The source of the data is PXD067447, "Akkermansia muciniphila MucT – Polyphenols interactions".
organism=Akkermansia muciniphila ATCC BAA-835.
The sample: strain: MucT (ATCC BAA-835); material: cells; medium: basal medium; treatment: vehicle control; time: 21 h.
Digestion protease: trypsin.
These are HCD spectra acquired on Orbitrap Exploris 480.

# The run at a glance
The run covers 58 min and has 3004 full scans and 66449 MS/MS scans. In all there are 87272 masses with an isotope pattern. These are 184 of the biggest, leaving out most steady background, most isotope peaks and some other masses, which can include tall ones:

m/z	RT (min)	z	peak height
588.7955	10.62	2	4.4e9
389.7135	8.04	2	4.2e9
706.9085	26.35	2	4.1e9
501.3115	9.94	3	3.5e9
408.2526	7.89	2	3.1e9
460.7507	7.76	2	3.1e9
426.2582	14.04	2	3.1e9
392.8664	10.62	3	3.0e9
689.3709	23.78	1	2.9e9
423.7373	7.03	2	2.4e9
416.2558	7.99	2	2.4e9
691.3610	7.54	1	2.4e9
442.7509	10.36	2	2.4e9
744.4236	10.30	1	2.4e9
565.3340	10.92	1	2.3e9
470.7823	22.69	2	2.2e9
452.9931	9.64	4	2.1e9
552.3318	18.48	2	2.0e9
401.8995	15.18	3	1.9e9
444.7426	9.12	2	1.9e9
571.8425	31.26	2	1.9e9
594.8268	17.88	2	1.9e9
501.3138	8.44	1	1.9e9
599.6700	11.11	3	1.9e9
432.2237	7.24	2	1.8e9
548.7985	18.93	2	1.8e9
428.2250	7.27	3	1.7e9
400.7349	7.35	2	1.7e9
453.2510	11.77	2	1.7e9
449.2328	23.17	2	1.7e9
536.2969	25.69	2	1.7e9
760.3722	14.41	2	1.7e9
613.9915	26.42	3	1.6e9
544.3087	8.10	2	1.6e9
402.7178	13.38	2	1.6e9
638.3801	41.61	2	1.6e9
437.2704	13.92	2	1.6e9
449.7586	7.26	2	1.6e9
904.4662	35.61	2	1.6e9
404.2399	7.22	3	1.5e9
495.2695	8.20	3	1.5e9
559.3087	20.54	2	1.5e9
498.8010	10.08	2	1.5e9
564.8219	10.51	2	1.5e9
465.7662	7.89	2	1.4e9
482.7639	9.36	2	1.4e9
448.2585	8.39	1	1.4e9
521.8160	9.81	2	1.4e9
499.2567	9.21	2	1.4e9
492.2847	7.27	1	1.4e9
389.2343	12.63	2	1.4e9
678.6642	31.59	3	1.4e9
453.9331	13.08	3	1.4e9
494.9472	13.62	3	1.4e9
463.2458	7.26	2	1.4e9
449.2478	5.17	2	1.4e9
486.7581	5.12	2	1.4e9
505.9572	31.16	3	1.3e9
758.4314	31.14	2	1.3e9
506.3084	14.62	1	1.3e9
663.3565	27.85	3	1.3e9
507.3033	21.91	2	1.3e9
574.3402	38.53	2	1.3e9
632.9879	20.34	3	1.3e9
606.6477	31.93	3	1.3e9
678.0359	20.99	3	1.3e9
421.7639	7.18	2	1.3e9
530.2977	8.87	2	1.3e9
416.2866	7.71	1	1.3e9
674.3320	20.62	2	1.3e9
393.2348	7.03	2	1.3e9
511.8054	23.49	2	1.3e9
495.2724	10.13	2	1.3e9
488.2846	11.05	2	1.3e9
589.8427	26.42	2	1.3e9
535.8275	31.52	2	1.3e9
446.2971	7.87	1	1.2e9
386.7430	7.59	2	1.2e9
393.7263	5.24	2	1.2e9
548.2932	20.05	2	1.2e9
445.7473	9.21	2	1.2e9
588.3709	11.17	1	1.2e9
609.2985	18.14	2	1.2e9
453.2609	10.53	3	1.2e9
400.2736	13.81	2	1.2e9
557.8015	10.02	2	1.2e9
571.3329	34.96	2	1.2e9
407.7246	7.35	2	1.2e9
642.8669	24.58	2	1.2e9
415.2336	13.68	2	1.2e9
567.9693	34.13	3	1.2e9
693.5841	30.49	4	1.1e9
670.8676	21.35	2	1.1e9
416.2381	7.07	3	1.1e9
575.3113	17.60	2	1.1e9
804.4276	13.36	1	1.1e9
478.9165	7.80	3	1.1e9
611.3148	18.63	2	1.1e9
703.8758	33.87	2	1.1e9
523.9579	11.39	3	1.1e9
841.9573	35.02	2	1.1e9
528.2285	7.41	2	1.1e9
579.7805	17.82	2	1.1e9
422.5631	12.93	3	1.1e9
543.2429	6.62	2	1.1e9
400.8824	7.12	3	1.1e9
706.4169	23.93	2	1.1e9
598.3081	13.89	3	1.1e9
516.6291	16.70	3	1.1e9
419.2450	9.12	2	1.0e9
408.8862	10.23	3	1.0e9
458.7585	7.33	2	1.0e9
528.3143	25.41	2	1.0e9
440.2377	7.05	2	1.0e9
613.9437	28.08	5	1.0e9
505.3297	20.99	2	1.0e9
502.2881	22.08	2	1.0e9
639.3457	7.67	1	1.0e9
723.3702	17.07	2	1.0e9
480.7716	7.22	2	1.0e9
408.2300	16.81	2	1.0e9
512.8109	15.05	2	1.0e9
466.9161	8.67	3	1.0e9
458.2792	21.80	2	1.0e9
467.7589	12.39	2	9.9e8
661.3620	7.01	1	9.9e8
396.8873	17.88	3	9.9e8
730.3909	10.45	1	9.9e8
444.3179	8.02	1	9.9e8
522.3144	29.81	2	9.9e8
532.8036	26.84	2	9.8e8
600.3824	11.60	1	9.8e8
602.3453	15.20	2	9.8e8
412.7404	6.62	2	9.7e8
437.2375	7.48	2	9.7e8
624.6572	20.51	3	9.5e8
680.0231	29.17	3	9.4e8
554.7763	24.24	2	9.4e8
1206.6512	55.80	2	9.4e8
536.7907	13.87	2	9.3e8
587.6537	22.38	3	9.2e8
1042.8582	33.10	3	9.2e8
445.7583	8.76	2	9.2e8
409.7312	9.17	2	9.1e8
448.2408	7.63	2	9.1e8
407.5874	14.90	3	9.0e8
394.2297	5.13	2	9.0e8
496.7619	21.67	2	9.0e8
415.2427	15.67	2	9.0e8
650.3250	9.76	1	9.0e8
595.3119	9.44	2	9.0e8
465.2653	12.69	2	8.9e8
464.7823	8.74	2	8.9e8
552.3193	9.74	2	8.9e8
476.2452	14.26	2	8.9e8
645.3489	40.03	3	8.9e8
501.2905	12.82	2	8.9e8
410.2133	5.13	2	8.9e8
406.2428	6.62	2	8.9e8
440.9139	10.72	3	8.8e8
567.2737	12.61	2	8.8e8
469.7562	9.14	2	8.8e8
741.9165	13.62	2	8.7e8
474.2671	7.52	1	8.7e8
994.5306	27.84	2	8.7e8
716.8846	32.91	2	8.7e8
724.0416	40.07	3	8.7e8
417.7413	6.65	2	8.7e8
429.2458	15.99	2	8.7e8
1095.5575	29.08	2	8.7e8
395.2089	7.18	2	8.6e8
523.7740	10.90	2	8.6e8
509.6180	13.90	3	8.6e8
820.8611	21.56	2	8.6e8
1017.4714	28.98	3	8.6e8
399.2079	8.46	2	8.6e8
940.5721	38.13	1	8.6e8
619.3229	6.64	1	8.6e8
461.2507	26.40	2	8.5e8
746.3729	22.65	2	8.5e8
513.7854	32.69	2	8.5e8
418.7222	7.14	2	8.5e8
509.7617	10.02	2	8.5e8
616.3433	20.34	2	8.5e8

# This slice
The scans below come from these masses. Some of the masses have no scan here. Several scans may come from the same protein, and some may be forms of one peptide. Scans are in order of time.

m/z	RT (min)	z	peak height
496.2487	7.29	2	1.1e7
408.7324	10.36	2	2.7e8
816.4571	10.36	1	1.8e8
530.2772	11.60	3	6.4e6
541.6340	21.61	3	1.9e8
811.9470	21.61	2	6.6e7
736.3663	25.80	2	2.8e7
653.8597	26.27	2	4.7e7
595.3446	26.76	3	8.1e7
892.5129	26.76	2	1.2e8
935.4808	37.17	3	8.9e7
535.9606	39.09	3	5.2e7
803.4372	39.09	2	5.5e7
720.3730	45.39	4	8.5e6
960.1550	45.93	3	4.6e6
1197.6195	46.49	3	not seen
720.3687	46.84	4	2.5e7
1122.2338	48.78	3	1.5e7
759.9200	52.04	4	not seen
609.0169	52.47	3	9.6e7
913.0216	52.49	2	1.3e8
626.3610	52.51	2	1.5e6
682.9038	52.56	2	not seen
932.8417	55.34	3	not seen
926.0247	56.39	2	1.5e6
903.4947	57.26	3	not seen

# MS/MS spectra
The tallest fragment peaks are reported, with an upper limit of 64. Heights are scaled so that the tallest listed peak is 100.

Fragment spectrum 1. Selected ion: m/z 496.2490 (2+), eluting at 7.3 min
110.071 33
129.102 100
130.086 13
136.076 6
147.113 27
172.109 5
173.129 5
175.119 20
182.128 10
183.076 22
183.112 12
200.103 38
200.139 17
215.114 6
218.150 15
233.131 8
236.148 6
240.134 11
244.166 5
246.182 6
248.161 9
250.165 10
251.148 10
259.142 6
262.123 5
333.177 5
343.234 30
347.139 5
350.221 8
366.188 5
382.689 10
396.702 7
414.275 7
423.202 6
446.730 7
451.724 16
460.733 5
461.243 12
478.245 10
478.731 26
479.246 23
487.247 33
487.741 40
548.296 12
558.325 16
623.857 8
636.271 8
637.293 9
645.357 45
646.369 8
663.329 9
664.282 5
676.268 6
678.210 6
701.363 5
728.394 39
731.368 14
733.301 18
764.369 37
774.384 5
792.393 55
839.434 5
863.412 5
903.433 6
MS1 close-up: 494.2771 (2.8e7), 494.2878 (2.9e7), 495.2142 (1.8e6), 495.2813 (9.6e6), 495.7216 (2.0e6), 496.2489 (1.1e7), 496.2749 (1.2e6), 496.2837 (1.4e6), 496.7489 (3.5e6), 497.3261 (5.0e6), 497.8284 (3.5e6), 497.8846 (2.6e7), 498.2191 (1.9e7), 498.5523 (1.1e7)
Assignment: AQM[Oxidation]SGSAPVK (prob. 99%)
Source protein: Cell division protein FtsA (Amuc_1101, B2UR42)
Fragment matches: 129.102: y1-H2O, 792.393: y8, 645.357: y7, 487.741: parent-NH3++, 728.394: y8-CH4SO, 200.103: b2, 487.247: parent-H2O++, 343.234: y3, 147.113: y1, 183.076: b2-NH3, 558.325: y6, 451.724: y9-H2O++, 130.086: y1-NH3, 396.702: y8++, 414.275: y4, 903.433: y9-NH3, 246.182: y2, 774.384: y8-H2O, 460.733: y9++, 347.139: b3, 172.109: a2

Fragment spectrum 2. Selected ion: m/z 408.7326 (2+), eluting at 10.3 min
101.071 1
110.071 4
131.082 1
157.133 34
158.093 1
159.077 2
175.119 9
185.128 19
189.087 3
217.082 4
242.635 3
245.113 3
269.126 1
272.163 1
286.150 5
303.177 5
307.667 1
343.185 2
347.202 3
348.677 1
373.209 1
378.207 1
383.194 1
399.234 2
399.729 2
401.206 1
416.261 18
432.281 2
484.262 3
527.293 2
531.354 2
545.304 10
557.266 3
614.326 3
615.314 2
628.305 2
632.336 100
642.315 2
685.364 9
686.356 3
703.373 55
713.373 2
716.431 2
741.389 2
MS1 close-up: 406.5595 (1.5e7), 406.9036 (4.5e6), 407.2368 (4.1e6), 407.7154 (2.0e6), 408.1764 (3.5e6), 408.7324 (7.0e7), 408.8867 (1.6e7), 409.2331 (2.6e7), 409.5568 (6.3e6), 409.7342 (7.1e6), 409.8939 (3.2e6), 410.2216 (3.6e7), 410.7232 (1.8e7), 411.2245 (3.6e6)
Assignment: LASEIQR (prob. 99%)
Source protein: Cell division protein FtsA (Amuc_1101, B2UR42)
Fragment matches: 632.336: y5, 703.373: y6, 157.133: a2, 185.128: b2, 416.261: y3, 545.304: y4, 175.119: y1, 685.364: y6-H2O, 303.177: y2, 286.150: y2-NH3, 217.082: int(SE), 614.326: y5-H2O, 189.087: int(SE-CO), 343.185: y6-H2O++, 159.077: int(AS), 399.234: y3-NH3, 615.314: y5-NH3, 399.729: parent-H2O++, 527.293: y4-H2O, 272.163: b3, 158.093: y1-NH3, 101.071: immonium Q, 131.082: int(AS-CO), 307.667: y5-H2O++, 383.194: b4-H2O, 401.206: b4, 373.209: a4
Likely interfering peptide: ARVDDALHATR (3+), giving 347.202: y3, 484.262: y4, 557.266: b5, 628.305: b6, 741.389: b7

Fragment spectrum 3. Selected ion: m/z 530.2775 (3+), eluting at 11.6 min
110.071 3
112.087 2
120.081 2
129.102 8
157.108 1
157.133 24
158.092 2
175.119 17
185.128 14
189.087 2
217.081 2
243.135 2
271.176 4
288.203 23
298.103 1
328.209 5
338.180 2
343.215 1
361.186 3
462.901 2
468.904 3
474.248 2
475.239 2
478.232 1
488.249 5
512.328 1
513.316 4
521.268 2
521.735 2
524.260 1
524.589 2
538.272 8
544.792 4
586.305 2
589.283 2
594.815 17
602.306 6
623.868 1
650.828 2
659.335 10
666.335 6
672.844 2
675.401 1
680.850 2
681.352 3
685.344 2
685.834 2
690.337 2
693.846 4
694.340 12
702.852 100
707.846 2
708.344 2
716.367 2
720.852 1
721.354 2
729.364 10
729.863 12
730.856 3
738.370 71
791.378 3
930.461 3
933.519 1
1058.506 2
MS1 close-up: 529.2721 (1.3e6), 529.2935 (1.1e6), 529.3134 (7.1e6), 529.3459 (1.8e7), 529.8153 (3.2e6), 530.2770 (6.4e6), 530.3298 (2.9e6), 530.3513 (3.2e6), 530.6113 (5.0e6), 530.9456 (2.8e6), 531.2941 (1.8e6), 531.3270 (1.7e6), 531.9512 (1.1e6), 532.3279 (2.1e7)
Assignment: LASEIQRTTNHYR (prob. 99%)
Source protein: Cell division protein FtsA (Amuc_1101, B2UR42)
Fragment matches: 702.852: y11++, 738.370: y12++, 157.133: a2, 594.815: y9++, 175.119: y1, 185.128: b2, 729.863: y12-NH3++, 694.340: y11-NH3++, 729.364: y12-H2O++, 659.335: y10++, 538.272: y8++, 693.846: y11-H2O++, 110.071: immonium H, 791.378: y6, 468.904: y11+++, 930.461: y7-NH3, 586.305: y9-NH3++, 650.828: y10-NH3++, 338.180: y2, 475.239: y3, 217.081: int(SE), 158.092: y1-NH3, 690.337: y5, 474.248: y7++, 243.135: int(EI), 589.283: y4, 112.087: immonium R-NH3, 1058.506: y8-NH3, 189.087: int(SE-CO), 157.108: y1-H2O

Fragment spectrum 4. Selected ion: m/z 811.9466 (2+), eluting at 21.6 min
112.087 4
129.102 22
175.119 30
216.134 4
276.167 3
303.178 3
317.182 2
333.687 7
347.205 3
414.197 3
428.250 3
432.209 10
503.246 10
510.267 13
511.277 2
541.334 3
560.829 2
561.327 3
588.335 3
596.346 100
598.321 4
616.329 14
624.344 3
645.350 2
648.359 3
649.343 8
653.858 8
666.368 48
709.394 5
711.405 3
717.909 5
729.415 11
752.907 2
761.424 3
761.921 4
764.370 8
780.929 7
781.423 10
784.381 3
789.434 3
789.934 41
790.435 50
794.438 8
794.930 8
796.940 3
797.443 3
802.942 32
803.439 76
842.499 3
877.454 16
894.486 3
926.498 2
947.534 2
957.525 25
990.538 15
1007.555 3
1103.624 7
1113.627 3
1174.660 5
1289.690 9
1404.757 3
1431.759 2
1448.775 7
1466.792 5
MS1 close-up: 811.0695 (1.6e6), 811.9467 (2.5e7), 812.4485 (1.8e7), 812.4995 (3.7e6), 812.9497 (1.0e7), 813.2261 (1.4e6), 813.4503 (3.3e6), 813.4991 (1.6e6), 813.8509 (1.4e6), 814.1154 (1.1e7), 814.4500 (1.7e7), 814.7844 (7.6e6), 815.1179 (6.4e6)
Assignment: TSKDALILDRYATR (prob. 99%)
Source protein: Cell division protein FtsA (Amuc_1101, B2UR42)
Fragment matches: 596.346: y10++, 803.439: parent-NH3++, 666.368: y5, 802.942: parent-H2O++, 175.119: y1, 957.525: b9, 877.454: y7-NH3, 990.538: y8-NH3, 616.329: b6, 510.267: y4, 729.415: b7, 432.209: b4, 503.246: b5, 1289.690: y11-NH3, 653.858: y11++, 649.343: y5-NH3, 764.370: y6-NH3, 1448.775: b13, 1103.624: y9-NH3, 1174.660: y10-NH3, 717.909: y12++, 709.394: y12-NH3++, 598.321: b6-H2O, 216.134: int(SK), 112.087: immonium R-NH3, 761.921: y13++ isotope, 894.486: y7, 842.499: b8, 588.335: a6, 276.167: y2, 414.197: b4-H2O, 1007.555: y8, 761.424: y13++, 1113.627: b10, 428.250: int(KDAL), 648.359: y5-H2O, 347.205: y3, 711.405: b7-H2O, 561.327: y9++ isotope, 560.829: y9++, 752.907: y13-NH3++, 1431.759: b13-NH3, 317.182: b3, 645.350: y11-NH3++

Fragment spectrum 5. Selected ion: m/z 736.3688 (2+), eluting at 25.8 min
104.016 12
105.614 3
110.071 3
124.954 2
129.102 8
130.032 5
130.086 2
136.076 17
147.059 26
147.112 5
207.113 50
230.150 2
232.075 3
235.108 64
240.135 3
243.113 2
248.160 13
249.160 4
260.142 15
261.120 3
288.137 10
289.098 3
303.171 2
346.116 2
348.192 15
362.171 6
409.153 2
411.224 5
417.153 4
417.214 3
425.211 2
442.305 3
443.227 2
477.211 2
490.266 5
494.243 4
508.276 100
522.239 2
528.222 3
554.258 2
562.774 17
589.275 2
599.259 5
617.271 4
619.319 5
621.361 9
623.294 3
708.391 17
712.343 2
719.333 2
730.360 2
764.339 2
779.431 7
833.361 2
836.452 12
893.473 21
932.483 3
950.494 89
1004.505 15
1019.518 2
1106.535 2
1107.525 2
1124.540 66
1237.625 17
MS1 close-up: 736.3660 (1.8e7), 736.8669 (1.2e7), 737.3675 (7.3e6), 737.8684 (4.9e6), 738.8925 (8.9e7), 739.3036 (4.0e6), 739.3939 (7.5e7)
Assignment: AYLC[Propionamide]GGGASLPYTK (prob. 90%)
Source protein: Cell division protein FtsA (Amuc_1101, B2UR42)
Fragment matches: 508.276: y4, 950.494: y10, 1124.540: y11, 235.108: b2, 207.113: a2, 893.473: y9, 708.391: y6, 562.774: y11++, 136.076: immonium Y, 1237.625: y12, 348.192: b3, 260.142: int(LC[Propionamide]-CO), 248.160: y2, 836.452: y8, 288.137: int(LC[Propionamide]), 621.361: y5, 129.102: y1-H2O, 779.431: y7, 362.171: int(PYT), 411.224: y3, 490.266: y4-H2O, 147.112: y1, 619.319: y12++, 494.243: a4, 932.483: y10-H2O, 289.098: int(C[Propionamide]GG), 232.075: int(C[Propionamide]G), 833.361: b9-H2O, 1106.535: y11-H2O, 230.150: y2-H2O, 522.239: b4, 130.086: y1-NH3, 554.258: y11-NH3++, 346.116: int(C[Propionamide]GGG), 764.339: b8

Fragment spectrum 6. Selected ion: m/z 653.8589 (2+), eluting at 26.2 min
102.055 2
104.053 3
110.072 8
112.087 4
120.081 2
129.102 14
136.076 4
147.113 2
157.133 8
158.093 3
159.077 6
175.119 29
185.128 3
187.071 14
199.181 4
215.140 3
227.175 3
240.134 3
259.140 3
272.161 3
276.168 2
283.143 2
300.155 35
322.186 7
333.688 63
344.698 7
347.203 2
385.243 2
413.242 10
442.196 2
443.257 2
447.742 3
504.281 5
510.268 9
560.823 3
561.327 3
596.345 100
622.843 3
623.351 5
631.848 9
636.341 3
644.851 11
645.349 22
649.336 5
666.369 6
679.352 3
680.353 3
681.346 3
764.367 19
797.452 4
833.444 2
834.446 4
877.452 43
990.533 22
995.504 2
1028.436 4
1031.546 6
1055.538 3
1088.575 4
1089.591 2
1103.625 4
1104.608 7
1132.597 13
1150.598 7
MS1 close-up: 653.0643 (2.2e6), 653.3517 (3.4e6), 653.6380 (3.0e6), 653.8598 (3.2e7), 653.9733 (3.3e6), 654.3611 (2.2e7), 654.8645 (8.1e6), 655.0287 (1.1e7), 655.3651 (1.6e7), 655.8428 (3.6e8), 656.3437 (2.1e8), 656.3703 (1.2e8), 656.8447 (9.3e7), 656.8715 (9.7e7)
Against scan 4, the neutral mass is about 316.18 Da lighter. Shared peaks include that scan's y1, y2, y3, y4, y5, y9++ and y10++. Moved by the same mass: that scan's b5 to 187.071 (b2 here), b6 to 300.155 (b3 here), b7 to 413.242 (b4 here), b10 to 797.452 (b7 here), b13 to 1132.597 (b10 here).
Assignment: DALILDRYATR (prob. 99%)
Source protein: Cell division protein FtsA (Amuc_1101, B2UR42)
Fragment matches: 596.345: y10++, 333.688: y5++, 877.452: y7-NH3, 300.155: b3, 175.119: y1, 990.533: y8-NH3, 645.349: parent-NH3++, 764.367: y6-NH3, 187.071: b2, 1132.597: b10, 644.851: parent-H2O++, 413.242: b4, 510.268: y4, 157.133: int(AL-CO), 1104.608: a10, 159.077: a2, 666.369: y5, 1031.546: b9, 649.336: y5-NH3, 504.281: y8++, 199.181: int(LI-CO), 797.452: b7, 112.087: immonium R-NH3, 1103.625: y9-NH3, 136.076: immonium Y, 561.327: y9++ isotope, 259.140: y2-NH3, 272.161: a3, 185.128: int(AL), 560.823: y9++, 158.093: y1-NH3, 447.742: y7++, 227.175: int(LI), 276.168: y2, 385.243: a4, 347.203: y3

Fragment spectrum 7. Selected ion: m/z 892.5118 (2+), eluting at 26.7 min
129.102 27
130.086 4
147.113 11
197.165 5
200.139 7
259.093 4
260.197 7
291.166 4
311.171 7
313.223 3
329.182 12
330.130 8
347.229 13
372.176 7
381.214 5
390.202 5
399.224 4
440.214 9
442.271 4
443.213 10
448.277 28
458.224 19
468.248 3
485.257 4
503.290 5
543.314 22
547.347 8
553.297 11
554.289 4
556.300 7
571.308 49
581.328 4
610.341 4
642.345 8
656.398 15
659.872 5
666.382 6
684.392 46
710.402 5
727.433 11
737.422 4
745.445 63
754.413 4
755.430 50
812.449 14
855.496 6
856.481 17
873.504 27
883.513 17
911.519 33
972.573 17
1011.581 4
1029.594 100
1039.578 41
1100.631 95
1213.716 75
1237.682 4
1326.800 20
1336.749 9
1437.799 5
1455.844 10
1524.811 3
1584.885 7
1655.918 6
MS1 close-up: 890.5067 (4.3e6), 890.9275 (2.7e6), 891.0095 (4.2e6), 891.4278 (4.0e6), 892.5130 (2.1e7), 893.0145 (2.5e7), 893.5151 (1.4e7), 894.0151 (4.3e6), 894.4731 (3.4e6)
Assignment: KAEEILAGVQPTVTSIK (prob. 99%)
Source protein: Cell division protein FtsA (Amuc_1101, B2UR42)
Fragment matches: 1029.594: y10, 1100.631: y11, 1213.716: y12, 745.445: y7, 755.430: b7, 571.308: b5, 684.392: b6, 1039.578: b10, 911.519: b9, 448.277: y4, 873.504: y8, 129.102: y1-H2O, 543.314: a5, 1326.800: y13, 458.224: b4, 883.513: parent-H2O++, 856.481: y8-NH3, 972.573: y9, 656.398: a6, 812.449: b8, 347.229: y3, 329.182: b3, 147.113: y1, 553.297: b5-H2O, 727.433: y7-H2O, 1455.844: y14, 443.213: int(AEEI), 440.214: b4-H2O, 1336.749: b13, 330.130: int(AEE), 547.347: y5, 200.139: b2, 372.176: int(EEI), 260.197: y2, 1584.885: y15, 311.171: b3-H2O, 1655.918: y16, 855.496: y8-H2O, 666.382: b6-H2O, 659.872: b13-H2O++, 710.402: b14-H2O++, 1437.799: b14, 130.086: y1-NH3, 259.093: int(EE), 1237.682: b12, 1011.581: y10-H2O, 610.341: b12-H2O++, 485.257: int(EEIL), 737.422: b7-H2O, 399.224: int(PTVT)

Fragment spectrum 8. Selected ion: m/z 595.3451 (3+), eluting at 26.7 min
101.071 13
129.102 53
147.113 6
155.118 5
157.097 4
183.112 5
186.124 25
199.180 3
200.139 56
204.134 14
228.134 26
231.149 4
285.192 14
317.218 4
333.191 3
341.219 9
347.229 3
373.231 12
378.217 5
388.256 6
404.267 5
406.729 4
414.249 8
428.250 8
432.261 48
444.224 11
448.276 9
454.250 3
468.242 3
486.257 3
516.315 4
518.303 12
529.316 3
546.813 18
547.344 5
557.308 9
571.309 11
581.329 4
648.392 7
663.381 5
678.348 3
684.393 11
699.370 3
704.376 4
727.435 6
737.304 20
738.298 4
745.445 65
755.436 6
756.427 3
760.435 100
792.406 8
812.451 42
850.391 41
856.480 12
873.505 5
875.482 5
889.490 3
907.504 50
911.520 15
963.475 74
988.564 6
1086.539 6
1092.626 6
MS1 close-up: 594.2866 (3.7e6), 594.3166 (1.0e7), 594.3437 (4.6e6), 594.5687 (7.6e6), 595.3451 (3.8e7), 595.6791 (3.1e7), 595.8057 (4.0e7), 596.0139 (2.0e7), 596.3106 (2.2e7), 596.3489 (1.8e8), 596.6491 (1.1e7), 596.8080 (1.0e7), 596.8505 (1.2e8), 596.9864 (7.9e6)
Same neutral mass as scan 7, at another charge and at about the same time. Shared peaks include scan 7's b8, b9, y1, y3, y4, y5, y7 and y8.
Assignment: KAEEILAGVQPTVTSIK (prob. 99%)
Source protein: Cell division protein FtsA (Amuc_1101, B2UR42)
Fragment matches: 745.445: y7, 200.139: b2, 129.102: y1-H2O, 812.451: b8, 228.134: int(AGV), 911.520: b9, 101.071: immonium Q, 856.480: y8-NH3, 684.393: b6, 571.309: b5, 341.219: int(LAGV), 448.276: y4, 428.250: y8-H2O++, 648.392: y6, 755.436: b7, 727.435: y7-H2O, 147.113: y1, 378.217: b7++, 547.344: y5, 183.112: b2-NH3, 873.505: y8, 406.729: b8++, 347.229: y3, 486.257: int(PTVTS)

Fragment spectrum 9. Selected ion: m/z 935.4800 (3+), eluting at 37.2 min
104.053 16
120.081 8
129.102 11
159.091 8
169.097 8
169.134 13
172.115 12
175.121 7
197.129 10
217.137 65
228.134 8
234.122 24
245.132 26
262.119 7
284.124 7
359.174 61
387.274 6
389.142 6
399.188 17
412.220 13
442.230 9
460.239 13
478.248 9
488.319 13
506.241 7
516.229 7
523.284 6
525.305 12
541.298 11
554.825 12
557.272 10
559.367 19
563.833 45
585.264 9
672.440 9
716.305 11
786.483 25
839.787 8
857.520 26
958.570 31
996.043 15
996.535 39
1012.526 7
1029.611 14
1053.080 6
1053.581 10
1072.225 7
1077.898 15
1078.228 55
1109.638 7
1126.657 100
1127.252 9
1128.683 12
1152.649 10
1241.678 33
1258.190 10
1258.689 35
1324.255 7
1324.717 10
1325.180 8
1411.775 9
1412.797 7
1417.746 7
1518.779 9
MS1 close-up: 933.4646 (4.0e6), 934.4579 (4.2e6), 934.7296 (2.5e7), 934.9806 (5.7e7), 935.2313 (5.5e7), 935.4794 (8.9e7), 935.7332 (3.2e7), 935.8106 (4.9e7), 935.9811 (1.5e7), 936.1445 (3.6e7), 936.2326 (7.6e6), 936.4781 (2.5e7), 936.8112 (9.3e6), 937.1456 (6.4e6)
Assignment: TTSGLVSMSNGQTEGLDPATANLATVIR (prob. 90%)
Source protein: Cell division protein FtsA (Amuc_1101, B2UR42)
Fragment matches: 1126.657: y11, 563.833: y11++, 1241.678: y12, 958.570: y9, 857.520: y8, 786.483: y7, 104.053: immonium M, 1029.611: y10, 488.319: y4, 460.239: b5, 554.825: y11-H2O++, 541.298: b6-H2O, 1411.775: y14, 442.230: b5-H2O, 672.440: y6, 284.124: int(DPA), 175.121: y1, 1109.638: y11-NH3, 387.274: y3

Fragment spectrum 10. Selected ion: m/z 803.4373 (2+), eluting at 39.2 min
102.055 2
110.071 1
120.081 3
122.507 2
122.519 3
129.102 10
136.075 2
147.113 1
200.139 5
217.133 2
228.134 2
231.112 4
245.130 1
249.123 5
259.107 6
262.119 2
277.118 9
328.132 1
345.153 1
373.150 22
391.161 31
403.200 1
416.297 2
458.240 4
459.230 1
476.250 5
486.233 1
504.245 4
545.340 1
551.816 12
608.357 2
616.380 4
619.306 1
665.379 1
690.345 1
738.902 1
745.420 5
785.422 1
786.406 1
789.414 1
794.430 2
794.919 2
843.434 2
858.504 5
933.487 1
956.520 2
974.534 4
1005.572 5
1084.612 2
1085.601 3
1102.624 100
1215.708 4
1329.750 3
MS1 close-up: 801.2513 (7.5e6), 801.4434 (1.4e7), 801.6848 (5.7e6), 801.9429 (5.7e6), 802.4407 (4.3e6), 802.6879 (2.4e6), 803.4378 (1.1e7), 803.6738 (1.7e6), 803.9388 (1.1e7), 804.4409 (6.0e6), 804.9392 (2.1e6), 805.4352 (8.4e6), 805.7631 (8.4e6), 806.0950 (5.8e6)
Assignment: EFNIPFLEAERLK (prob. 99%)
Source protein: Cell division protein FtsA (Amuc_1101, B2UR42)
Fragment matches: 1102.624: y9, 391.161: b3, 373.150: b3-H2O, 551.816: y9++, 129.102: y1-H2O, 277.118: b2, 259.107: b2-H2O, 1005.572: y8, 476.250: a4, 200.139: int(NI-CO), 745.420: y6, 249.123: a2, 858.504: y7, 616.380: y5, 504.245: b4, 1215.708: y10, 1085.601: y9-NH3, 120.081: immonium F, 1329.750: y11, 608.357: y10++, 794.430: parent-H2O++, 102.055: a1, 1084.612: y9-H2O, 843.434: b7-H2O, 262.119: int(FN), 416.297: y3, 228.134: int(NI), 794.919: parent-NH3++, 217.133: int(PF-CO), 486.233: b4-H2O, 545.340: y4, 147.113: y1, 245.130: int(PF), 665.379: y11++

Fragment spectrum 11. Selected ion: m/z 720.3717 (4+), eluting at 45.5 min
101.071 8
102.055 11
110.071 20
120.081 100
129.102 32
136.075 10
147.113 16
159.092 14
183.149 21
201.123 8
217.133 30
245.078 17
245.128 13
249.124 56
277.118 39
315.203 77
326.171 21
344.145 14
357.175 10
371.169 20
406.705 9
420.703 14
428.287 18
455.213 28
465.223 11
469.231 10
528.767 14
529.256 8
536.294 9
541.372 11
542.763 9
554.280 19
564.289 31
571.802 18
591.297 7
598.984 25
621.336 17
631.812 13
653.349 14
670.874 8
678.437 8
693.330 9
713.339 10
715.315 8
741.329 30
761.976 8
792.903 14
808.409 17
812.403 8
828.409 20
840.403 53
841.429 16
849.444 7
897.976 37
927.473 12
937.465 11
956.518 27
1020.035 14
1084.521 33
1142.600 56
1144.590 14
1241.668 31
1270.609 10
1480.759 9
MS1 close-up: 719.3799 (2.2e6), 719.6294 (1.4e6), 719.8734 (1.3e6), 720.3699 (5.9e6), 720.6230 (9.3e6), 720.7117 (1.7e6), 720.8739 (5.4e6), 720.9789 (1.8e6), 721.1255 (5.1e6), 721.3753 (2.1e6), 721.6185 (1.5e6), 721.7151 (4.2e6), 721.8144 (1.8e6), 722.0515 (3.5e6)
Assignment: FEAQQHVPFPLDEVVWDYHLLPAK (prob. 99%)
Source protein: Cell division protein FtsA (Amuc_1101, B2UR42)
Fragment matches: 120.081: immonium F, 315.203: y3, 249.124: a2, 1142.600: y9, 840.403: b7, 277.118: b2, 897.976: y15++, 1084.521: b9, 129.102: y1-H2O, 1241.668: y10, 741.329: b6, 217.133: int(PF-CO), 455.213: int(PLDE), 956.518: y8, 598.984: y15+++, 326.171: int(PLD), 371.169: b6++, 110.071: immonium H, 554.280: int(PLDEV), 428.287: y4, 571.802: y9++, 621.336: y10++, 245.078: int(DE), 147.113: y1, 344.145: int(DEV), 1020.035: y17++, 653.349: int(PLDEVV), 792.903: y13++, 159.092: immonium W, 420.703: b7++, 245.128: int(PF), 541.372: y5, 102.055: immonium E, 937.465: b8, 465.223: int(AQQH), 469.231: b8++, 713.339: a6, 136.075: immonium Y, 542.763: b9++, 812.403: a7, 670.874: y11++, 201.123: y2-NH3, 678.437: y6, 101.071: immonium Q, 591.297: b10++, 849.444: y14++

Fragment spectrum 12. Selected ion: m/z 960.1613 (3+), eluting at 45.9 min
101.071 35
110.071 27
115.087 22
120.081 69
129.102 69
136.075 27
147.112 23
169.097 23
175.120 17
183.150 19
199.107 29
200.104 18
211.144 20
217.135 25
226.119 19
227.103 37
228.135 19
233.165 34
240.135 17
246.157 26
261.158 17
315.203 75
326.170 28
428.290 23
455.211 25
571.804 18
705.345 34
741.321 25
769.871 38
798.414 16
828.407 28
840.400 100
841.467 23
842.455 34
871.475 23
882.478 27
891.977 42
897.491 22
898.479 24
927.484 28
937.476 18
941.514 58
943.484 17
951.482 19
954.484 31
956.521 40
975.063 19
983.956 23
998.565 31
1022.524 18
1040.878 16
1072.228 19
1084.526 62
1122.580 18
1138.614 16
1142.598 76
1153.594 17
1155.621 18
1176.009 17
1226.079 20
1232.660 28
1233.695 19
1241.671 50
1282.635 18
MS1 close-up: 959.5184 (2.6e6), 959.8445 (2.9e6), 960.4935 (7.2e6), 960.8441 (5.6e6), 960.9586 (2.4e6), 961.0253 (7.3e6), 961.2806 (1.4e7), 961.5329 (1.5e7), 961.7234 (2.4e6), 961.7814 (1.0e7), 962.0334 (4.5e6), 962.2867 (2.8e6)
Same neutral mass as scan 11, in a different charge state and at about the same time. The peaks in common include that scan's b9, y1, y3, y4, y8, y9, y9++ and y10.
Assignment: FEAQQHVPFPLDEVVWDYHLLPAK (prob. 90%)
Source protein: Cell division protein FtsA (Amuc_1101, B2UR42)
Fragment matches: 840.400: b7, 1142.598: y9, 315.203: y3, 120.081: immonium F, 129.102: y1-H2O, 1084.526: b9, 1241.671: y10, 956.521: y8, 769.871: b13++, 101.071: immonium Q, 705.345: b12++, 954.484: parent-NH3+++, 326.170: int(PLD), 136.075: immonium Y, 110.071: immonium H, 455.211: int(PLDE), 741.321: b6, 147.112: y1, 428.290: y4, 1226.079: b20++, 571.804: y9++, 1282.635: b21++

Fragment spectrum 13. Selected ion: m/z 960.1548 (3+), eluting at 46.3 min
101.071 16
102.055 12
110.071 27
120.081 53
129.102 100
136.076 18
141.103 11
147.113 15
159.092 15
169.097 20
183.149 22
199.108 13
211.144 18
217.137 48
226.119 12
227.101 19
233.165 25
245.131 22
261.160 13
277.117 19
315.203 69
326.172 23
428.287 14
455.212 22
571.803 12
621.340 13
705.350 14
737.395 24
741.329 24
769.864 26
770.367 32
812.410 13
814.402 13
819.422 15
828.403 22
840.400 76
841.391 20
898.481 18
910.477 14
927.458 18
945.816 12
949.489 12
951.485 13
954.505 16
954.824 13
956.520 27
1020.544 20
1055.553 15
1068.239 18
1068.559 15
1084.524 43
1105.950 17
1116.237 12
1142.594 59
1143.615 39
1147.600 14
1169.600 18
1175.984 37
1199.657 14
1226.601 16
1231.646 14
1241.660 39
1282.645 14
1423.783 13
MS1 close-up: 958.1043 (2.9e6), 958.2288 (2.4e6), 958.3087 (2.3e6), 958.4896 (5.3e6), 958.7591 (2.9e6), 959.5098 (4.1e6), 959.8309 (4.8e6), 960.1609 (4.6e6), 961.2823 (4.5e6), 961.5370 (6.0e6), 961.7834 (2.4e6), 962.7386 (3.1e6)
The same neutral mass as scan 11, at another charge. Shared peaks include that scan's y1, y3, y4, y8, y9, y9++, y10 and y10++.
Assignment: FEAQQHVPFPLDEVVWDYHLLPAK (prob. 99%)
Source protein: Cell division protein FtsA (Amuc_1101, B2UR42)
Fragment matches: 129.102: y1-H2O, 840.400: b7, 315.203: y3, 1142.594: y9, 120.081: immonium F, 1084.524: b9, 1241.660: y10, 770.367: b13++ isotope, 956.520: y8, 110.071: immonium H, 769.864: b13++, 741.329: b6, 326.172: int(PLD), 455.212: int(PLDE), 277.117: b2, 136.076: immonium Y, 101.071: immonium Q, 159.092: immonium W, 147.113: y1, 428.287: y4, 705.350: b12++, 1282.645: b21++, 812.410: a7, 621.340: y10++, 102.055: immonium E, 571.803: y9++

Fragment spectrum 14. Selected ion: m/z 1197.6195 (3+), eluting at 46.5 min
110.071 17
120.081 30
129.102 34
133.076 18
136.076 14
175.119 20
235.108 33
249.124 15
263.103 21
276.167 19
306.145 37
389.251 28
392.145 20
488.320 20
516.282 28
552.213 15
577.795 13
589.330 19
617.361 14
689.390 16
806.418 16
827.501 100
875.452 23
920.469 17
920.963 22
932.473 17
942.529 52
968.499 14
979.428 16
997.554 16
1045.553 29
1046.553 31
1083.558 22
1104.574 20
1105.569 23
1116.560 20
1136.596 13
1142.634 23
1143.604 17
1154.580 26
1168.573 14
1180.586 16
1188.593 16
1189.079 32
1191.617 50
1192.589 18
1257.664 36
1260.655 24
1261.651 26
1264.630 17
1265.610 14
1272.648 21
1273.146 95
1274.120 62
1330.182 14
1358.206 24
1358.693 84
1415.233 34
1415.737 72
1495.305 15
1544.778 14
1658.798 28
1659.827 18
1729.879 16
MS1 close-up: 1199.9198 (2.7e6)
Assignment: EFLEDKLGIPISFFNPMHN[Deamidated]VGVGSGVDVNTISR selected as M+1 (prob. 45%); alternatively EFLEDKLGIPISFFNPMHNVGVGSGVDVNTISR selected as M+2 (prob. 25%)
Either deamidation, or the instrument picked a heavier isotope.
Source protein: Cell division protein FtsA (Amuc_1101, B2UR42), if the peptide is right
Fragment matches (best match): 1273.146: y24++, 1191.617: parent-NH3+++, 1046.553: b9 isotope, 120.081: immonium F, 1045.553: b9, 1261.651: y13 isotope, 1358.206: y26++, 1260.655: y13, 875.452: b7, 1105.569: y11 isotope, 920.963: y18++ isotope, 175.119: y1, 1104.574: y11, 110.071: immonium H, 932.473: b8, 1264.630: y24-NH3++, 920.469: y18++, 689.390: y6, 806.418: y16++, 249.124: a2

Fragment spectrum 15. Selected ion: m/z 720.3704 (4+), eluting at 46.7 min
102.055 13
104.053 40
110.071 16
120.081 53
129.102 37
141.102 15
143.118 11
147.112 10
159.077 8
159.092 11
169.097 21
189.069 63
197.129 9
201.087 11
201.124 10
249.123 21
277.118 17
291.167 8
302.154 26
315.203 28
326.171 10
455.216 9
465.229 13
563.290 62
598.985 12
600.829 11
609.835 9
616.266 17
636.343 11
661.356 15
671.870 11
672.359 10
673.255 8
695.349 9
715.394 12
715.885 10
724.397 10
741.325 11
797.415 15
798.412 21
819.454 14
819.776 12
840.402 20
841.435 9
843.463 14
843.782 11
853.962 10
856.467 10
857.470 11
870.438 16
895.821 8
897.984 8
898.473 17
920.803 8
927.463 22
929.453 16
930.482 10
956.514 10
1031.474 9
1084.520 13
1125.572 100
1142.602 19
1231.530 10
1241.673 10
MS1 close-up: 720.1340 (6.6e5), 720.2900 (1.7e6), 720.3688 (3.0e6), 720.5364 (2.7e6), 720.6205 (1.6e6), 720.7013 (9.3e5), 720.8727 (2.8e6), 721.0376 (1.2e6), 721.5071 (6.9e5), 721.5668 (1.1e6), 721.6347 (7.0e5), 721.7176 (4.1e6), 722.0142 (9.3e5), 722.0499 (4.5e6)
Same precursor as scan 11. The peaks in common include scan 11's b9, y1, y3, y8, y9, y10, y15++ and y15+++.
Assignment: FEAQQHVPFPLDEVVWDYHLLPAK (prob. 90%)
Source protein: Cell division protein FtsA (Amuc_1101, B2UR42)
Fragment matches: 1125.572: y9-NH3, 563.290: y9-NH3++, 120.081: immonium F, 129.102: y1-H2O, 315.203: y3, 249.123: a2, 840.402: b7, 1142.602: y9, 277.118: b2, 110.071: immonium H, 1084.520: b9, 102.055: immonium E, 598.985: y15+++, 741.325: b6, 159.092: immonium W, 147.112: y1, 326.171: int(PLD), 1241.673: y10, 956.514: y8, 201.124: y2-NH3, 455.216: int(PLDE), 897.984: y15++

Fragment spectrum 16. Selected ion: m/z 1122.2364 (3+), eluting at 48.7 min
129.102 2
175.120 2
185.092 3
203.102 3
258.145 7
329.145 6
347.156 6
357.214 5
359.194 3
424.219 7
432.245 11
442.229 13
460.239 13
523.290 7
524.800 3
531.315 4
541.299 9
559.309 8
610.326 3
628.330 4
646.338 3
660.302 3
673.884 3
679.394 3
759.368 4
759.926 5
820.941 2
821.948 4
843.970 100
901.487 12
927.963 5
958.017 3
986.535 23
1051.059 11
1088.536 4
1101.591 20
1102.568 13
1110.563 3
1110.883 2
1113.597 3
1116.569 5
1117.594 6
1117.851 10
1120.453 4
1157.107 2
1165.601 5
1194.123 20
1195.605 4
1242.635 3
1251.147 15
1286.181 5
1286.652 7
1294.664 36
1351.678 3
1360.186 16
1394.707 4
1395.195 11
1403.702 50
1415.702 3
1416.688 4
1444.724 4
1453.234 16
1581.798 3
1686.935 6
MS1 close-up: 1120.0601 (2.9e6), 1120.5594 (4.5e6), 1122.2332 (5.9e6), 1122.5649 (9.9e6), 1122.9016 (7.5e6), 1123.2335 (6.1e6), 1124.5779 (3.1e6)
Compared with scan 9, this peptide measures about 560.27 Da heavier. Shared peaks include scan 9's b5 and y1. Shifted by that mass, divided by the ion's charge: scan 9's y11 to 1686.935 (y16 here), y11++ to 843.970 (y16++ here).
Assignment: TTSGLVSMSNGQTEGLDPATANLATVIRTAMTR (prob. 99%)
Source protein: Cell division protein FtsA (Amuc_1101, B2UR42)
Fragment matches: 843.970: y16++, 1403.702: y27++, 1294.664: y25++, 986.535: y19++, 1194.123: y23++, 1101.591: y21++, 1453.234: y28++, 1360.186: y26++, 1251.147: y24++, 442.229: b5-H2O, 460.239: b5, 901.487: y17++, 1051.059: y20++, 432.245: a5, 1395.195: y27-NH3++, 541.299: b6-H2O, 559.309: b6, 258.145: int(SGL), 329.145: b4-H2O, 1686.935: y16, 347.156: b4, 357.214: int(SGLV), 1165.601: y22++, 1116.569: parent-NH3+++, 759.926: y14++, 531.315: a6, 1444.724: y28-NH3++, 628.330: b7-H2O, 1394.707: y27-H2O++, 759.368: b8-H2O, 1351.678: y26-NH3++, 673.884: y12++, 359.194: y6-H2O++, 646.338: b7, 1581.798: y31++, 203.102: b2, 1242.635: y24-NH3++, 958.017: y18++, 185.092: b2-H2O, 524.800: y9++, 175.120: y1, 1157.107: y22-NH3++

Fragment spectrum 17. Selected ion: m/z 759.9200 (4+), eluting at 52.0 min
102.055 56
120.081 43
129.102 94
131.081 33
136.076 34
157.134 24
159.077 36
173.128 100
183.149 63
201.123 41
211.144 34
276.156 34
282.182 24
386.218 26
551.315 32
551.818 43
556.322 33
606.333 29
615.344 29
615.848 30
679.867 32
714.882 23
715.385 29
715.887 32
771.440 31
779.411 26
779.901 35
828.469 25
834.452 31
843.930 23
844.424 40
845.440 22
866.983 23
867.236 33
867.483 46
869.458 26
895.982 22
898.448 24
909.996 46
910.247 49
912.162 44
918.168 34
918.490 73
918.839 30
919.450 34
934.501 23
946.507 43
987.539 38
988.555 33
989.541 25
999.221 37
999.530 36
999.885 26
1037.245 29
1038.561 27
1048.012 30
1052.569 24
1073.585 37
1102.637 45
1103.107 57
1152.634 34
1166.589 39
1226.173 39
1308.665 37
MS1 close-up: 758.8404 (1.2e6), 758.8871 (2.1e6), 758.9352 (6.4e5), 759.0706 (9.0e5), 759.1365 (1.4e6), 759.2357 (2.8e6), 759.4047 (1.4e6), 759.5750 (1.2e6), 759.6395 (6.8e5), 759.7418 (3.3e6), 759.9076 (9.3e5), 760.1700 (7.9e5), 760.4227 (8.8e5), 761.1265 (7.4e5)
Assignment: SISAGGIFVTSAIAREFNIPFLEAERLK (prob. 60%)
Source protein: Cell division protein FtsA (Amuc_1101, B2UR42), if the peptide is right
Fragment matches: 173.128: a2, 129.102: y1-H2O, 1103.107: y19++, 102.055: immonium E, 1102.637: y9, 120.081: immonium F, 551.818: y9++, 201.123: b2, 1226.173: y21++, 1152.634: y20++, 988.555: y8-NH3, 715.385: b8-H2O, 1052.569: y18++, 845.440: b17-H2O++

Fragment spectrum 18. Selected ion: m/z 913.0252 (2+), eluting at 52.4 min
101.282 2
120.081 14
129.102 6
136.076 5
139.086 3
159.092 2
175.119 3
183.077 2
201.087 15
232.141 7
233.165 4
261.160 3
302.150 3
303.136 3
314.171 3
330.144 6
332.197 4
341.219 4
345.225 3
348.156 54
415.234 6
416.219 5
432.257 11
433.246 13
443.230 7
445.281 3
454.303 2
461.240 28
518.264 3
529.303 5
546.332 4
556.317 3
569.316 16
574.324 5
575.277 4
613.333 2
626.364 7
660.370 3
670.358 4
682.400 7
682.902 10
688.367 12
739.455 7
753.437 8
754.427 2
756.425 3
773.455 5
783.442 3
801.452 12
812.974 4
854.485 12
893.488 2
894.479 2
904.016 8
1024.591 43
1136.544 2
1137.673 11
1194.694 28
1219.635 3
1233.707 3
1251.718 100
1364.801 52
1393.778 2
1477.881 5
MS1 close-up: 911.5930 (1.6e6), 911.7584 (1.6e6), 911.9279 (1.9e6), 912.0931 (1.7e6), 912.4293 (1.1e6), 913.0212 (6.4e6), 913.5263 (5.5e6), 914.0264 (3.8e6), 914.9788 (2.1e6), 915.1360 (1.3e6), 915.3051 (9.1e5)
Assignment: EAFILGGLIGTAIHSIGR (prob. 99%)
Source protein: Cell division protein FtsA (Amuc_1101, B2UR42)
Fragment matches: 1251.718: y13, 348.156: b3, 1364.801: y14, 1024.591: y10, 1194.694: y12, 461.240: b4, 569.316: y5, 201.087: b2, 120.081: immonium F, 433.246: a4, 688.367: b7, 801.452: b8, 854.485: y8, 1137.673: y11, 432.257: y4, 682.902: y14++, 753.437: y7, 904.016: parent-H2O++, 443.230: b4-H2O, 626.364: y13++, 232.141: y2, 682.400: y6, 330.144: b3-H2O, 415.234: y4-NH3, 1477.881: y15, 773.455: a8, 574.324: b5, 341.219: int(ILGG), 332.197: int(AFI), 670.358: b7-H2O, 233.165: int(FI-CO), 546.332: a5, 812.974: y16++, 261.160: int(FI), 1233.707: y13-H2O, 556.317: b5-H2O, 345.225: y3, 175.119: y1, 783.442: b8-H2O, 445.281: int(AFIL), 660.370: a7, 893.488: y9-H2O, 183.077: b2-H2O, 613.333: b6-H2O, 894.479: y9-NH3, 1393.778: b14

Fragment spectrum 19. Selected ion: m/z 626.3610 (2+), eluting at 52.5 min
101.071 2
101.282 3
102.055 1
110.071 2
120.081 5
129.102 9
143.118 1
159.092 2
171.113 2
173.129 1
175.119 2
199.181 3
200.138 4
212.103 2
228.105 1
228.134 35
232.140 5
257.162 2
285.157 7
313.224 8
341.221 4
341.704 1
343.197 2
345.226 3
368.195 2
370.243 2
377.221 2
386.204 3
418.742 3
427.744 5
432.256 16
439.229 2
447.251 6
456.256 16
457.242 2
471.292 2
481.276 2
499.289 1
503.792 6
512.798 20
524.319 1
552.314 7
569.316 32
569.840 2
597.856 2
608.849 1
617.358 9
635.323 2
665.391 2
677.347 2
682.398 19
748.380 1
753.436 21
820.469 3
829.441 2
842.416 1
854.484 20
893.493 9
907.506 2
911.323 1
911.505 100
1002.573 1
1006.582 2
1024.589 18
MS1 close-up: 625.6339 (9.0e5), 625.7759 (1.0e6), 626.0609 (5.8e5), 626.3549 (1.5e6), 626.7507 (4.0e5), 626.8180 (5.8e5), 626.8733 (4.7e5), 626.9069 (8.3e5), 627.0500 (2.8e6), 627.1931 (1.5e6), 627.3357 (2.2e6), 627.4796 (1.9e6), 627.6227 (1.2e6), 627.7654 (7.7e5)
Compared with scan 18, the neutral mass is about 573.33 Da lighter. The peaks in common include that scan's y2, y3, y4, y5, y6, y7, y8 and y10. Shifted by that mass: scan 18's b14 to 820.469 (b9 here).
Assignment: GGLIGTAIHSIGR (prob. 99%)
Source protein: Cell division protein FtsA (Amuc_1101, B2UR42)
Fragment matches: 911.505: y9, 228.134: b3, 569.316: y5, 753.436: y7, 512.798: y10++, 854.484: y8, 682.398: y6, 1024.589: y10, 456.256: y9++, 432.256: y4, 893.493: y9-H2O, 617.358: parent-H2O++, 313.224: a4, 552.314: b7-H2O, 503.792: y10-H2O++, 447.251: y9-H2O++, 427.744: y8++, 232.140: y2, 200.138: a3, 341.221: b4, 418.742: y8-H2O++, 820.469: b9, 345.226: y3, 665.391: b8-H2O, 377.221: y7++, 110.071: immonium H, 481.276: b6-H2O, 175.119: y1, 343.197: int(IGTA), 471.292: a6, 1006.582: y10-H2O, 171.113: int(GL), 907.506: b10, 597.856: y12++, 143.118: int(GL-CO), 341.704: y6++, 499.289: b6, 1002.573: b11-H2O

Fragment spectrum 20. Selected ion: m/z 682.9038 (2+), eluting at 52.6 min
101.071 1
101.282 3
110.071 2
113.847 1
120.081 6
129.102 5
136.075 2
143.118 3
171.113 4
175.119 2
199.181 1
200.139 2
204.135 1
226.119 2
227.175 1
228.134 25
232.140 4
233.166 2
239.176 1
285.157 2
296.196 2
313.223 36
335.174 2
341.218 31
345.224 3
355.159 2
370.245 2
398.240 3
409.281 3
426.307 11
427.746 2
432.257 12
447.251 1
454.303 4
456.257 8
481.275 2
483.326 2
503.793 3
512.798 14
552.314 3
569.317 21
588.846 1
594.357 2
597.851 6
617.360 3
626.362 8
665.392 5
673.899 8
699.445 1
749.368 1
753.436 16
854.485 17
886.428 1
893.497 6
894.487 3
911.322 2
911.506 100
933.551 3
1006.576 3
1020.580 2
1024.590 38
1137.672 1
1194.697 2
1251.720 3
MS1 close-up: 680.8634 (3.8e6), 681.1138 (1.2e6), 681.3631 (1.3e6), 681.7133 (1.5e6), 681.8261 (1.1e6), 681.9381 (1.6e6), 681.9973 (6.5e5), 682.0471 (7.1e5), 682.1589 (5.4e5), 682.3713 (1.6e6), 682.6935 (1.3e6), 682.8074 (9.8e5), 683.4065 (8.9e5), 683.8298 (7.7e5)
Relative to scan 19, this peptide measures about 113.09 Da heavier. Recurring here: that scan's y7, y8, y8++, y9, y9++, y10, y10++ and y12++. Moved by the same mass: scan 19's b3 to 341.218 (b4 here), b4 to 454.303 (b5 here), b9 to 933.551 (b10 here), b10 to 1020.580 (b11 here).
Assignment: LGGLIGTAIHSIGR (prob. 99%)
Source protein: Cell division protein FtsA (Amuc_1101, B2UR42)
Fragment matches: 911.506: y9, 1024.590: y10, 313.223: a4, 341.218: b4, 228.134: b3, 569.317: y5, 854.485: y8, 753.436: y7, 512.798: y10++, 432.257: y4, 426.307: a5, 626.362: y13++, 456.257: y9++, 673.899: parent-H2O++, 893.497: y9-H2O, 597.851: y12++, 665.392: b8-H2O, 454.303: b5, 232.140: y2, 171.113: b2, 894.487: y9-NH3, 1006.576: y10-H2O, 503.793: y10-H2O++, 933.551: b10, 1251.720: y13, 617.360: y13-H2O++, 345.224: y3, 143.118: a2, 175.119: y1, 427.746: y8++, 1194.697: y12, 594.357: b7-H2O, 1020.580: b11, 200.139: a3, 110.071: immonium H, 199.181: int(LI-CO), 447.251: y9-H2O++, 588.846: y12-H2O++, 227.175: int(LI), 1137.672: y11

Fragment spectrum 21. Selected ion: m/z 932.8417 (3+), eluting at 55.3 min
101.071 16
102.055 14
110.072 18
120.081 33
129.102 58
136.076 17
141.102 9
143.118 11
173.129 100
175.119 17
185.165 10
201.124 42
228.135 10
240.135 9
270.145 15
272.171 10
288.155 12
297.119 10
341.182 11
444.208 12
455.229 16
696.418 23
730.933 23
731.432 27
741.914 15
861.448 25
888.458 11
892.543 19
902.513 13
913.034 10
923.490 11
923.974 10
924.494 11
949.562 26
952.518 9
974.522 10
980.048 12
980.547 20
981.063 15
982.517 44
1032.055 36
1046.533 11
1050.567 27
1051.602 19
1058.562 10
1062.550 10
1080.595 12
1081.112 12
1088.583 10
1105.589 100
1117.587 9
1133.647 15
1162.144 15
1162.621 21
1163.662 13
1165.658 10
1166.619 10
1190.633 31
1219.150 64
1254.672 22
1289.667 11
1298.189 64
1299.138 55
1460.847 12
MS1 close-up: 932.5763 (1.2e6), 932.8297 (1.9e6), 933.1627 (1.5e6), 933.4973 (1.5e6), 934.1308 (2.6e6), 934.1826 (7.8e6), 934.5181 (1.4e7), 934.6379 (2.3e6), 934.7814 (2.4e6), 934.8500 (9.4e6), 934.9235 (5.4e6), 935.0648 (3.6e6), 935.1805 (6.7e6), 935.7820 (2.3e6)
Assignment: SISAGGIFVTSAIAREFNIPFLEAER selected as M+1 (prob. 90%)
Source protein: Cell division protein FtsA (Amuc_1101, B2UR42)
Fragment matches: 1105.589: y19++, 173.129: a2, 1219.150: y22++, 1298.189: y24++, 982.517: y17++, 201.124: b2, 1032.055: y18++, 120.081: immonium F, 1190.633: y21++, 861.448: y7, 1254.672: y23++, 175.119: y1, 455.229: b6-H2O, 270.145: b3-H2O, 1162.144: y20++, 102.055: immonium E, 288.155: b3, 1289.667: y24-NH3++, 888.458: y15++, 341.182: b4-H2O, 923.490: y16-NH3++, 974.522: y8, 228.135: int(NI), 1088.583: y9

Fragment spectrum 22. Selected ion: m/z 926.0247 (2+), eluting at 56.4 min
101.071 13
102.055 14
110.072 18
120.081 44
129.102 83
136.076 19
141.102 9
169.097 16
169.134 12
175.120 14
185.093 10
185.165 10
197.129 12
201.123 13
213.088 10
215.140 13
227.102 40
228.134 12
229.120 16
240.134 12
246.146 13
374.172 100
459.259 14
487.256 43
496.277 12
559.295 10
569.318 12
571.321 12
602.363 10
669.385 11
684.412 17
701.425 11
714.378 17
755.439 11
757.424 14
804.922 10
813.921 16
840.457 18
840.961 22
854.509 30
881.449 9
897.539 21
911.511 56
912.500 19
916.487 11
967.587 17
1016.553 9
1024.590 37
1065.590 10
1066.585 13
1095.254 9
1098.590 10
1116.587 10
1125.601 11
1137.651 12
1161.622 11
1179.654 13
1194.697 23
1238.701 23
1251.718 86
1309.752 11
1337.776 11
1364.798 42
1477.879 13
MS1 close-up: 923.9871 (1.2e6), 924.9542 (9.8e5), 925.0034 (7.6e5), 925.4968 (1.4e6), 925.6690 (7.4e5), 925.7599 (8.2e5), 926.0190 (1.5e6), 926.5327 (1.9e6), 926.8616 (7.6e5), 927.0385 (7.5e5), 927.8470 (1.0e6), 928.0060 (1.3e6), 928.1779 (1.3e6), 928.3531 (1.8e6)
Compared with scan 18, the neutral mass is about 26.00 Da heavier. Shared peaks include that scan's y1, y5, y10, y12, y13, y14 and y15. Moved by the same mass: that scan's b7 to 714.378.
Assignment: [Delta:H(2)C(2)]-EAFILGGLIGTAIHSIGR (prob. 90%)
Source protein: Cell division protein FtsA (Amuc_1101, B2UR42)
Fragment matches: 374.172: b3, 1251.718: y13, 911.511: y9, 120.081: immonium F, 487.256: b4, 1364.798: y14, 227.102: b2, 1024.590: y10, 1194.697: y12, 110.072: immonium H, 714.378: b7, 459.259: a4, 102.055: immonium E, 175.120: y1, 201.123: int(SI), 1477.879: y15, 569.318: y5, 228.134: int(LGG)

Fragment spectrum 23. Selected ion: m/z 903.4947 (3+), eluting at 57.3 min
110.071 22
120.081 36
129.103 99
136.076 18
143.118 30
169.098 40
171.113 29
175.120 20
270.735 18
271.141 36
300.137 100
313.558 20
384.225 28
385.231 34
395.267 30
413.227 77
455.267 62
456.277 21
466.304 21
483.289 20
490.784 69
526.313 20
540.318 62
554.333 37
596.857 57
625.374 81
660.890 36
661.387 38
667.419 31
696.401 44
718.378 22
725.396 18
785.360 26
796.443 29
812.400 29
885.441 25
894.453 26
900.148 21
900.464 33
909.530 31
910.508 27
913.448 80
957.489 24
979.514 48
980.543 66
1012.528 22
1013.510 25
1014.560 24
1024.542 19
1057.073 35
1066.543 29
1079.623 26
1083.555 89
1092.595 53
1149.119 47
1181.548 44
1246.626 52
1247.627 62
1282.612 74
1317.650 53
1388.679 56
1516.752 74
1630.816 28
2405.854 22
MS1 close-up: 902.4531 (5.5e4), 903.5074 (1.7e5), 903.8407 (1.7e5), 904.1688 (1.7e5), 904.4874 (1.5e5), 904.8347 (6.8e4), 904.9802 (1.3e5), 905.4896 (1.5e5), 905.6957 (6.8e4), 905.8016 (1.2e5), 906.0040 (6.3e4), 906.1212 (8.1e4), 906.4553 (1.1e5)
Assignment: MPAIIAGAAIAVLGAAAYAVTGYMGEKK (prob. 85%)
Source protein: Cell division protein FtsA (Amuc_1101, B2UR42)
Fragment matches: 300.137: b3, 129.103: y1-H2O, 1083.555: y10, 913.448: y8, 413.227: b4, 1516.752: y15, 980.543: b11, 1247.627: y11 isotope, 1388.679: y13, 1317.650: y12, 1246.626: y11, 271.141: int(AGAA), 385.231: a4, 900.464: y18++, 909.530: b10, 395.267: int(PAII), 812.400: y7, 796.443: b9, 1066.543: y10-NH3, 1079.623: b12, 1012.528: y9, 466.304: int(PAIIA), 526.313: b5, 136.076: immonium Y, 725.396: b8

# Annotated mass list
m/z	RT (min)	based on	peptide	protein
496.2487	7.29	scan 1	AQM[Oxidation]SGSAPVK	Cell division protein FtsA (B2UR42)
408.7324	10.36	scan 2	LASEIQR	Cell division protein FtsA (B2UR42)
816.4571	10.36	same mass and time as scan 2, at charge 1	LASEIQR	Cell division protein FtsA (B2UR42)
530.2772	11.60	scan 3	LASEIQRTTNHYR	Cell division protein FtsA (B2UR42)
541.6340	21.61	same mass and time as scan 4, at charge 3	TSKDALILDRYATR	Cell division protein FtsA (B2UR42)
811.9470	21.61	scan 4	TSKDALILDRYATR	Cell division protein FtsA (B2UR42)
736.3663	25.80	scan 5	AYLC[Propionamide]GGGASLPYTK	Cell division protein FtsA (B2UR42)
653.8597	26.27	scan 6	DALILDRYATR	Cell division protein FtsA (B2UR42)
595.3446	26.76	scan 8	KAEEILAGVQPTVTSIK	Cell division protein FtsA (B2UR42)
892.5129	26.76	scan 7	KAEEILAGVQPTVTSIK	Cell division protein FtsA (B2UR42)
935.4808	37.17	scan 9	TTSGLVSMSNGQTEGLDPATANLATVIR	Cell division protein FtsA (B2UR42)
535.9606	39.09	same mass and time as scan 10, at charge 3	EFNIPFLEAERLK	Cell division protein FtsA (B2UR42)
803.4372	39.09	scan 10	EFNIPFLEAERLK	Cell division protein FtsA (B2UR42)
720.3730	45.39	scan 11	FEAQQHVPFPLDEVVWDYHLLPAK	Cell division protein FtsA (B2UR42)
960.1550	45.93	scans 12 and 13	FEAQQHVPFPLDEVVWDYHLLPAK	Cell division protein FtsA (B2UR42)
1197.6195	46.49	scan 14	EFLEDKLGIPISFFNPMHN[Deamidated]VGVGSGVDVNTISR selected as M+1 (only a guess)	Cell division protein FtsA (B2UR42), if the peptide is right
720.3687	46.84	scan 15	FEAQQHVPFPLDEVVWDYHLLPAK	Cell division protein FtsA (B2UR42)
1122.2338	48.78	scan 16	TTSGLVSMSNGQTEGLDPATANLATVIRTAMTR	Cell division protein FtsA (B2UR42)
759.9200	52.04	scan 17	SISAGGIFVTSAIAREFNIPFLEAERLK (uncertain)	Cell division protein FtsA (B2UR42), if the peptide is right
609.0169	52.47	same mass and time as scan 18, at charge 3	EAFILGGLIGTAIHSIGR	Cell division protein FtsA (B2UR42)
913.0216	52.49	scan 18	EAFILGGLIGTAIHSIGR	Cell division protein FtsA (B2UR42)
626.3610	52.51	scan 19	GGLIGTAIHSIGR	Cell division protein FtsA (B2UR42)
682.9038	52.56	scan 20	LGGLIGTAIHSIGR	Cell division protein FtsA (B2UR42)
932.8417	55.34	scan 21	SISAGGIFVTSAIAREFNIPFLEAER selected as M+1	Cell division protein FtsA (B2UR42)
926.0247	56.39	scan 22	[Delta:H(2)C(2)]-EAFILGGLIGTAIHSIGR	Cell division protein FtsA (B2UR42)
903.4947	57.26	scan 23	MPAIIAGAAIAVLGAAAYAVTGYMGEKK	Cell division protein FtsA (B2UR42)

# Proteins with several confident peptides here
- Scans 1, 2, 3, 4, 5, 6, 7, 8, 9, 10, 11, 12, 13, 15, 16, 18, 19, 20, 21, 22 and 23: 16 peptides of Cell division protein FtsA (Amuc_1101, B2UR42). These scans cover residues 7-20, 84-107, 186-283, 317-334 and 356-399 of its 594 residues. Scans 14 and 17 may belong here too.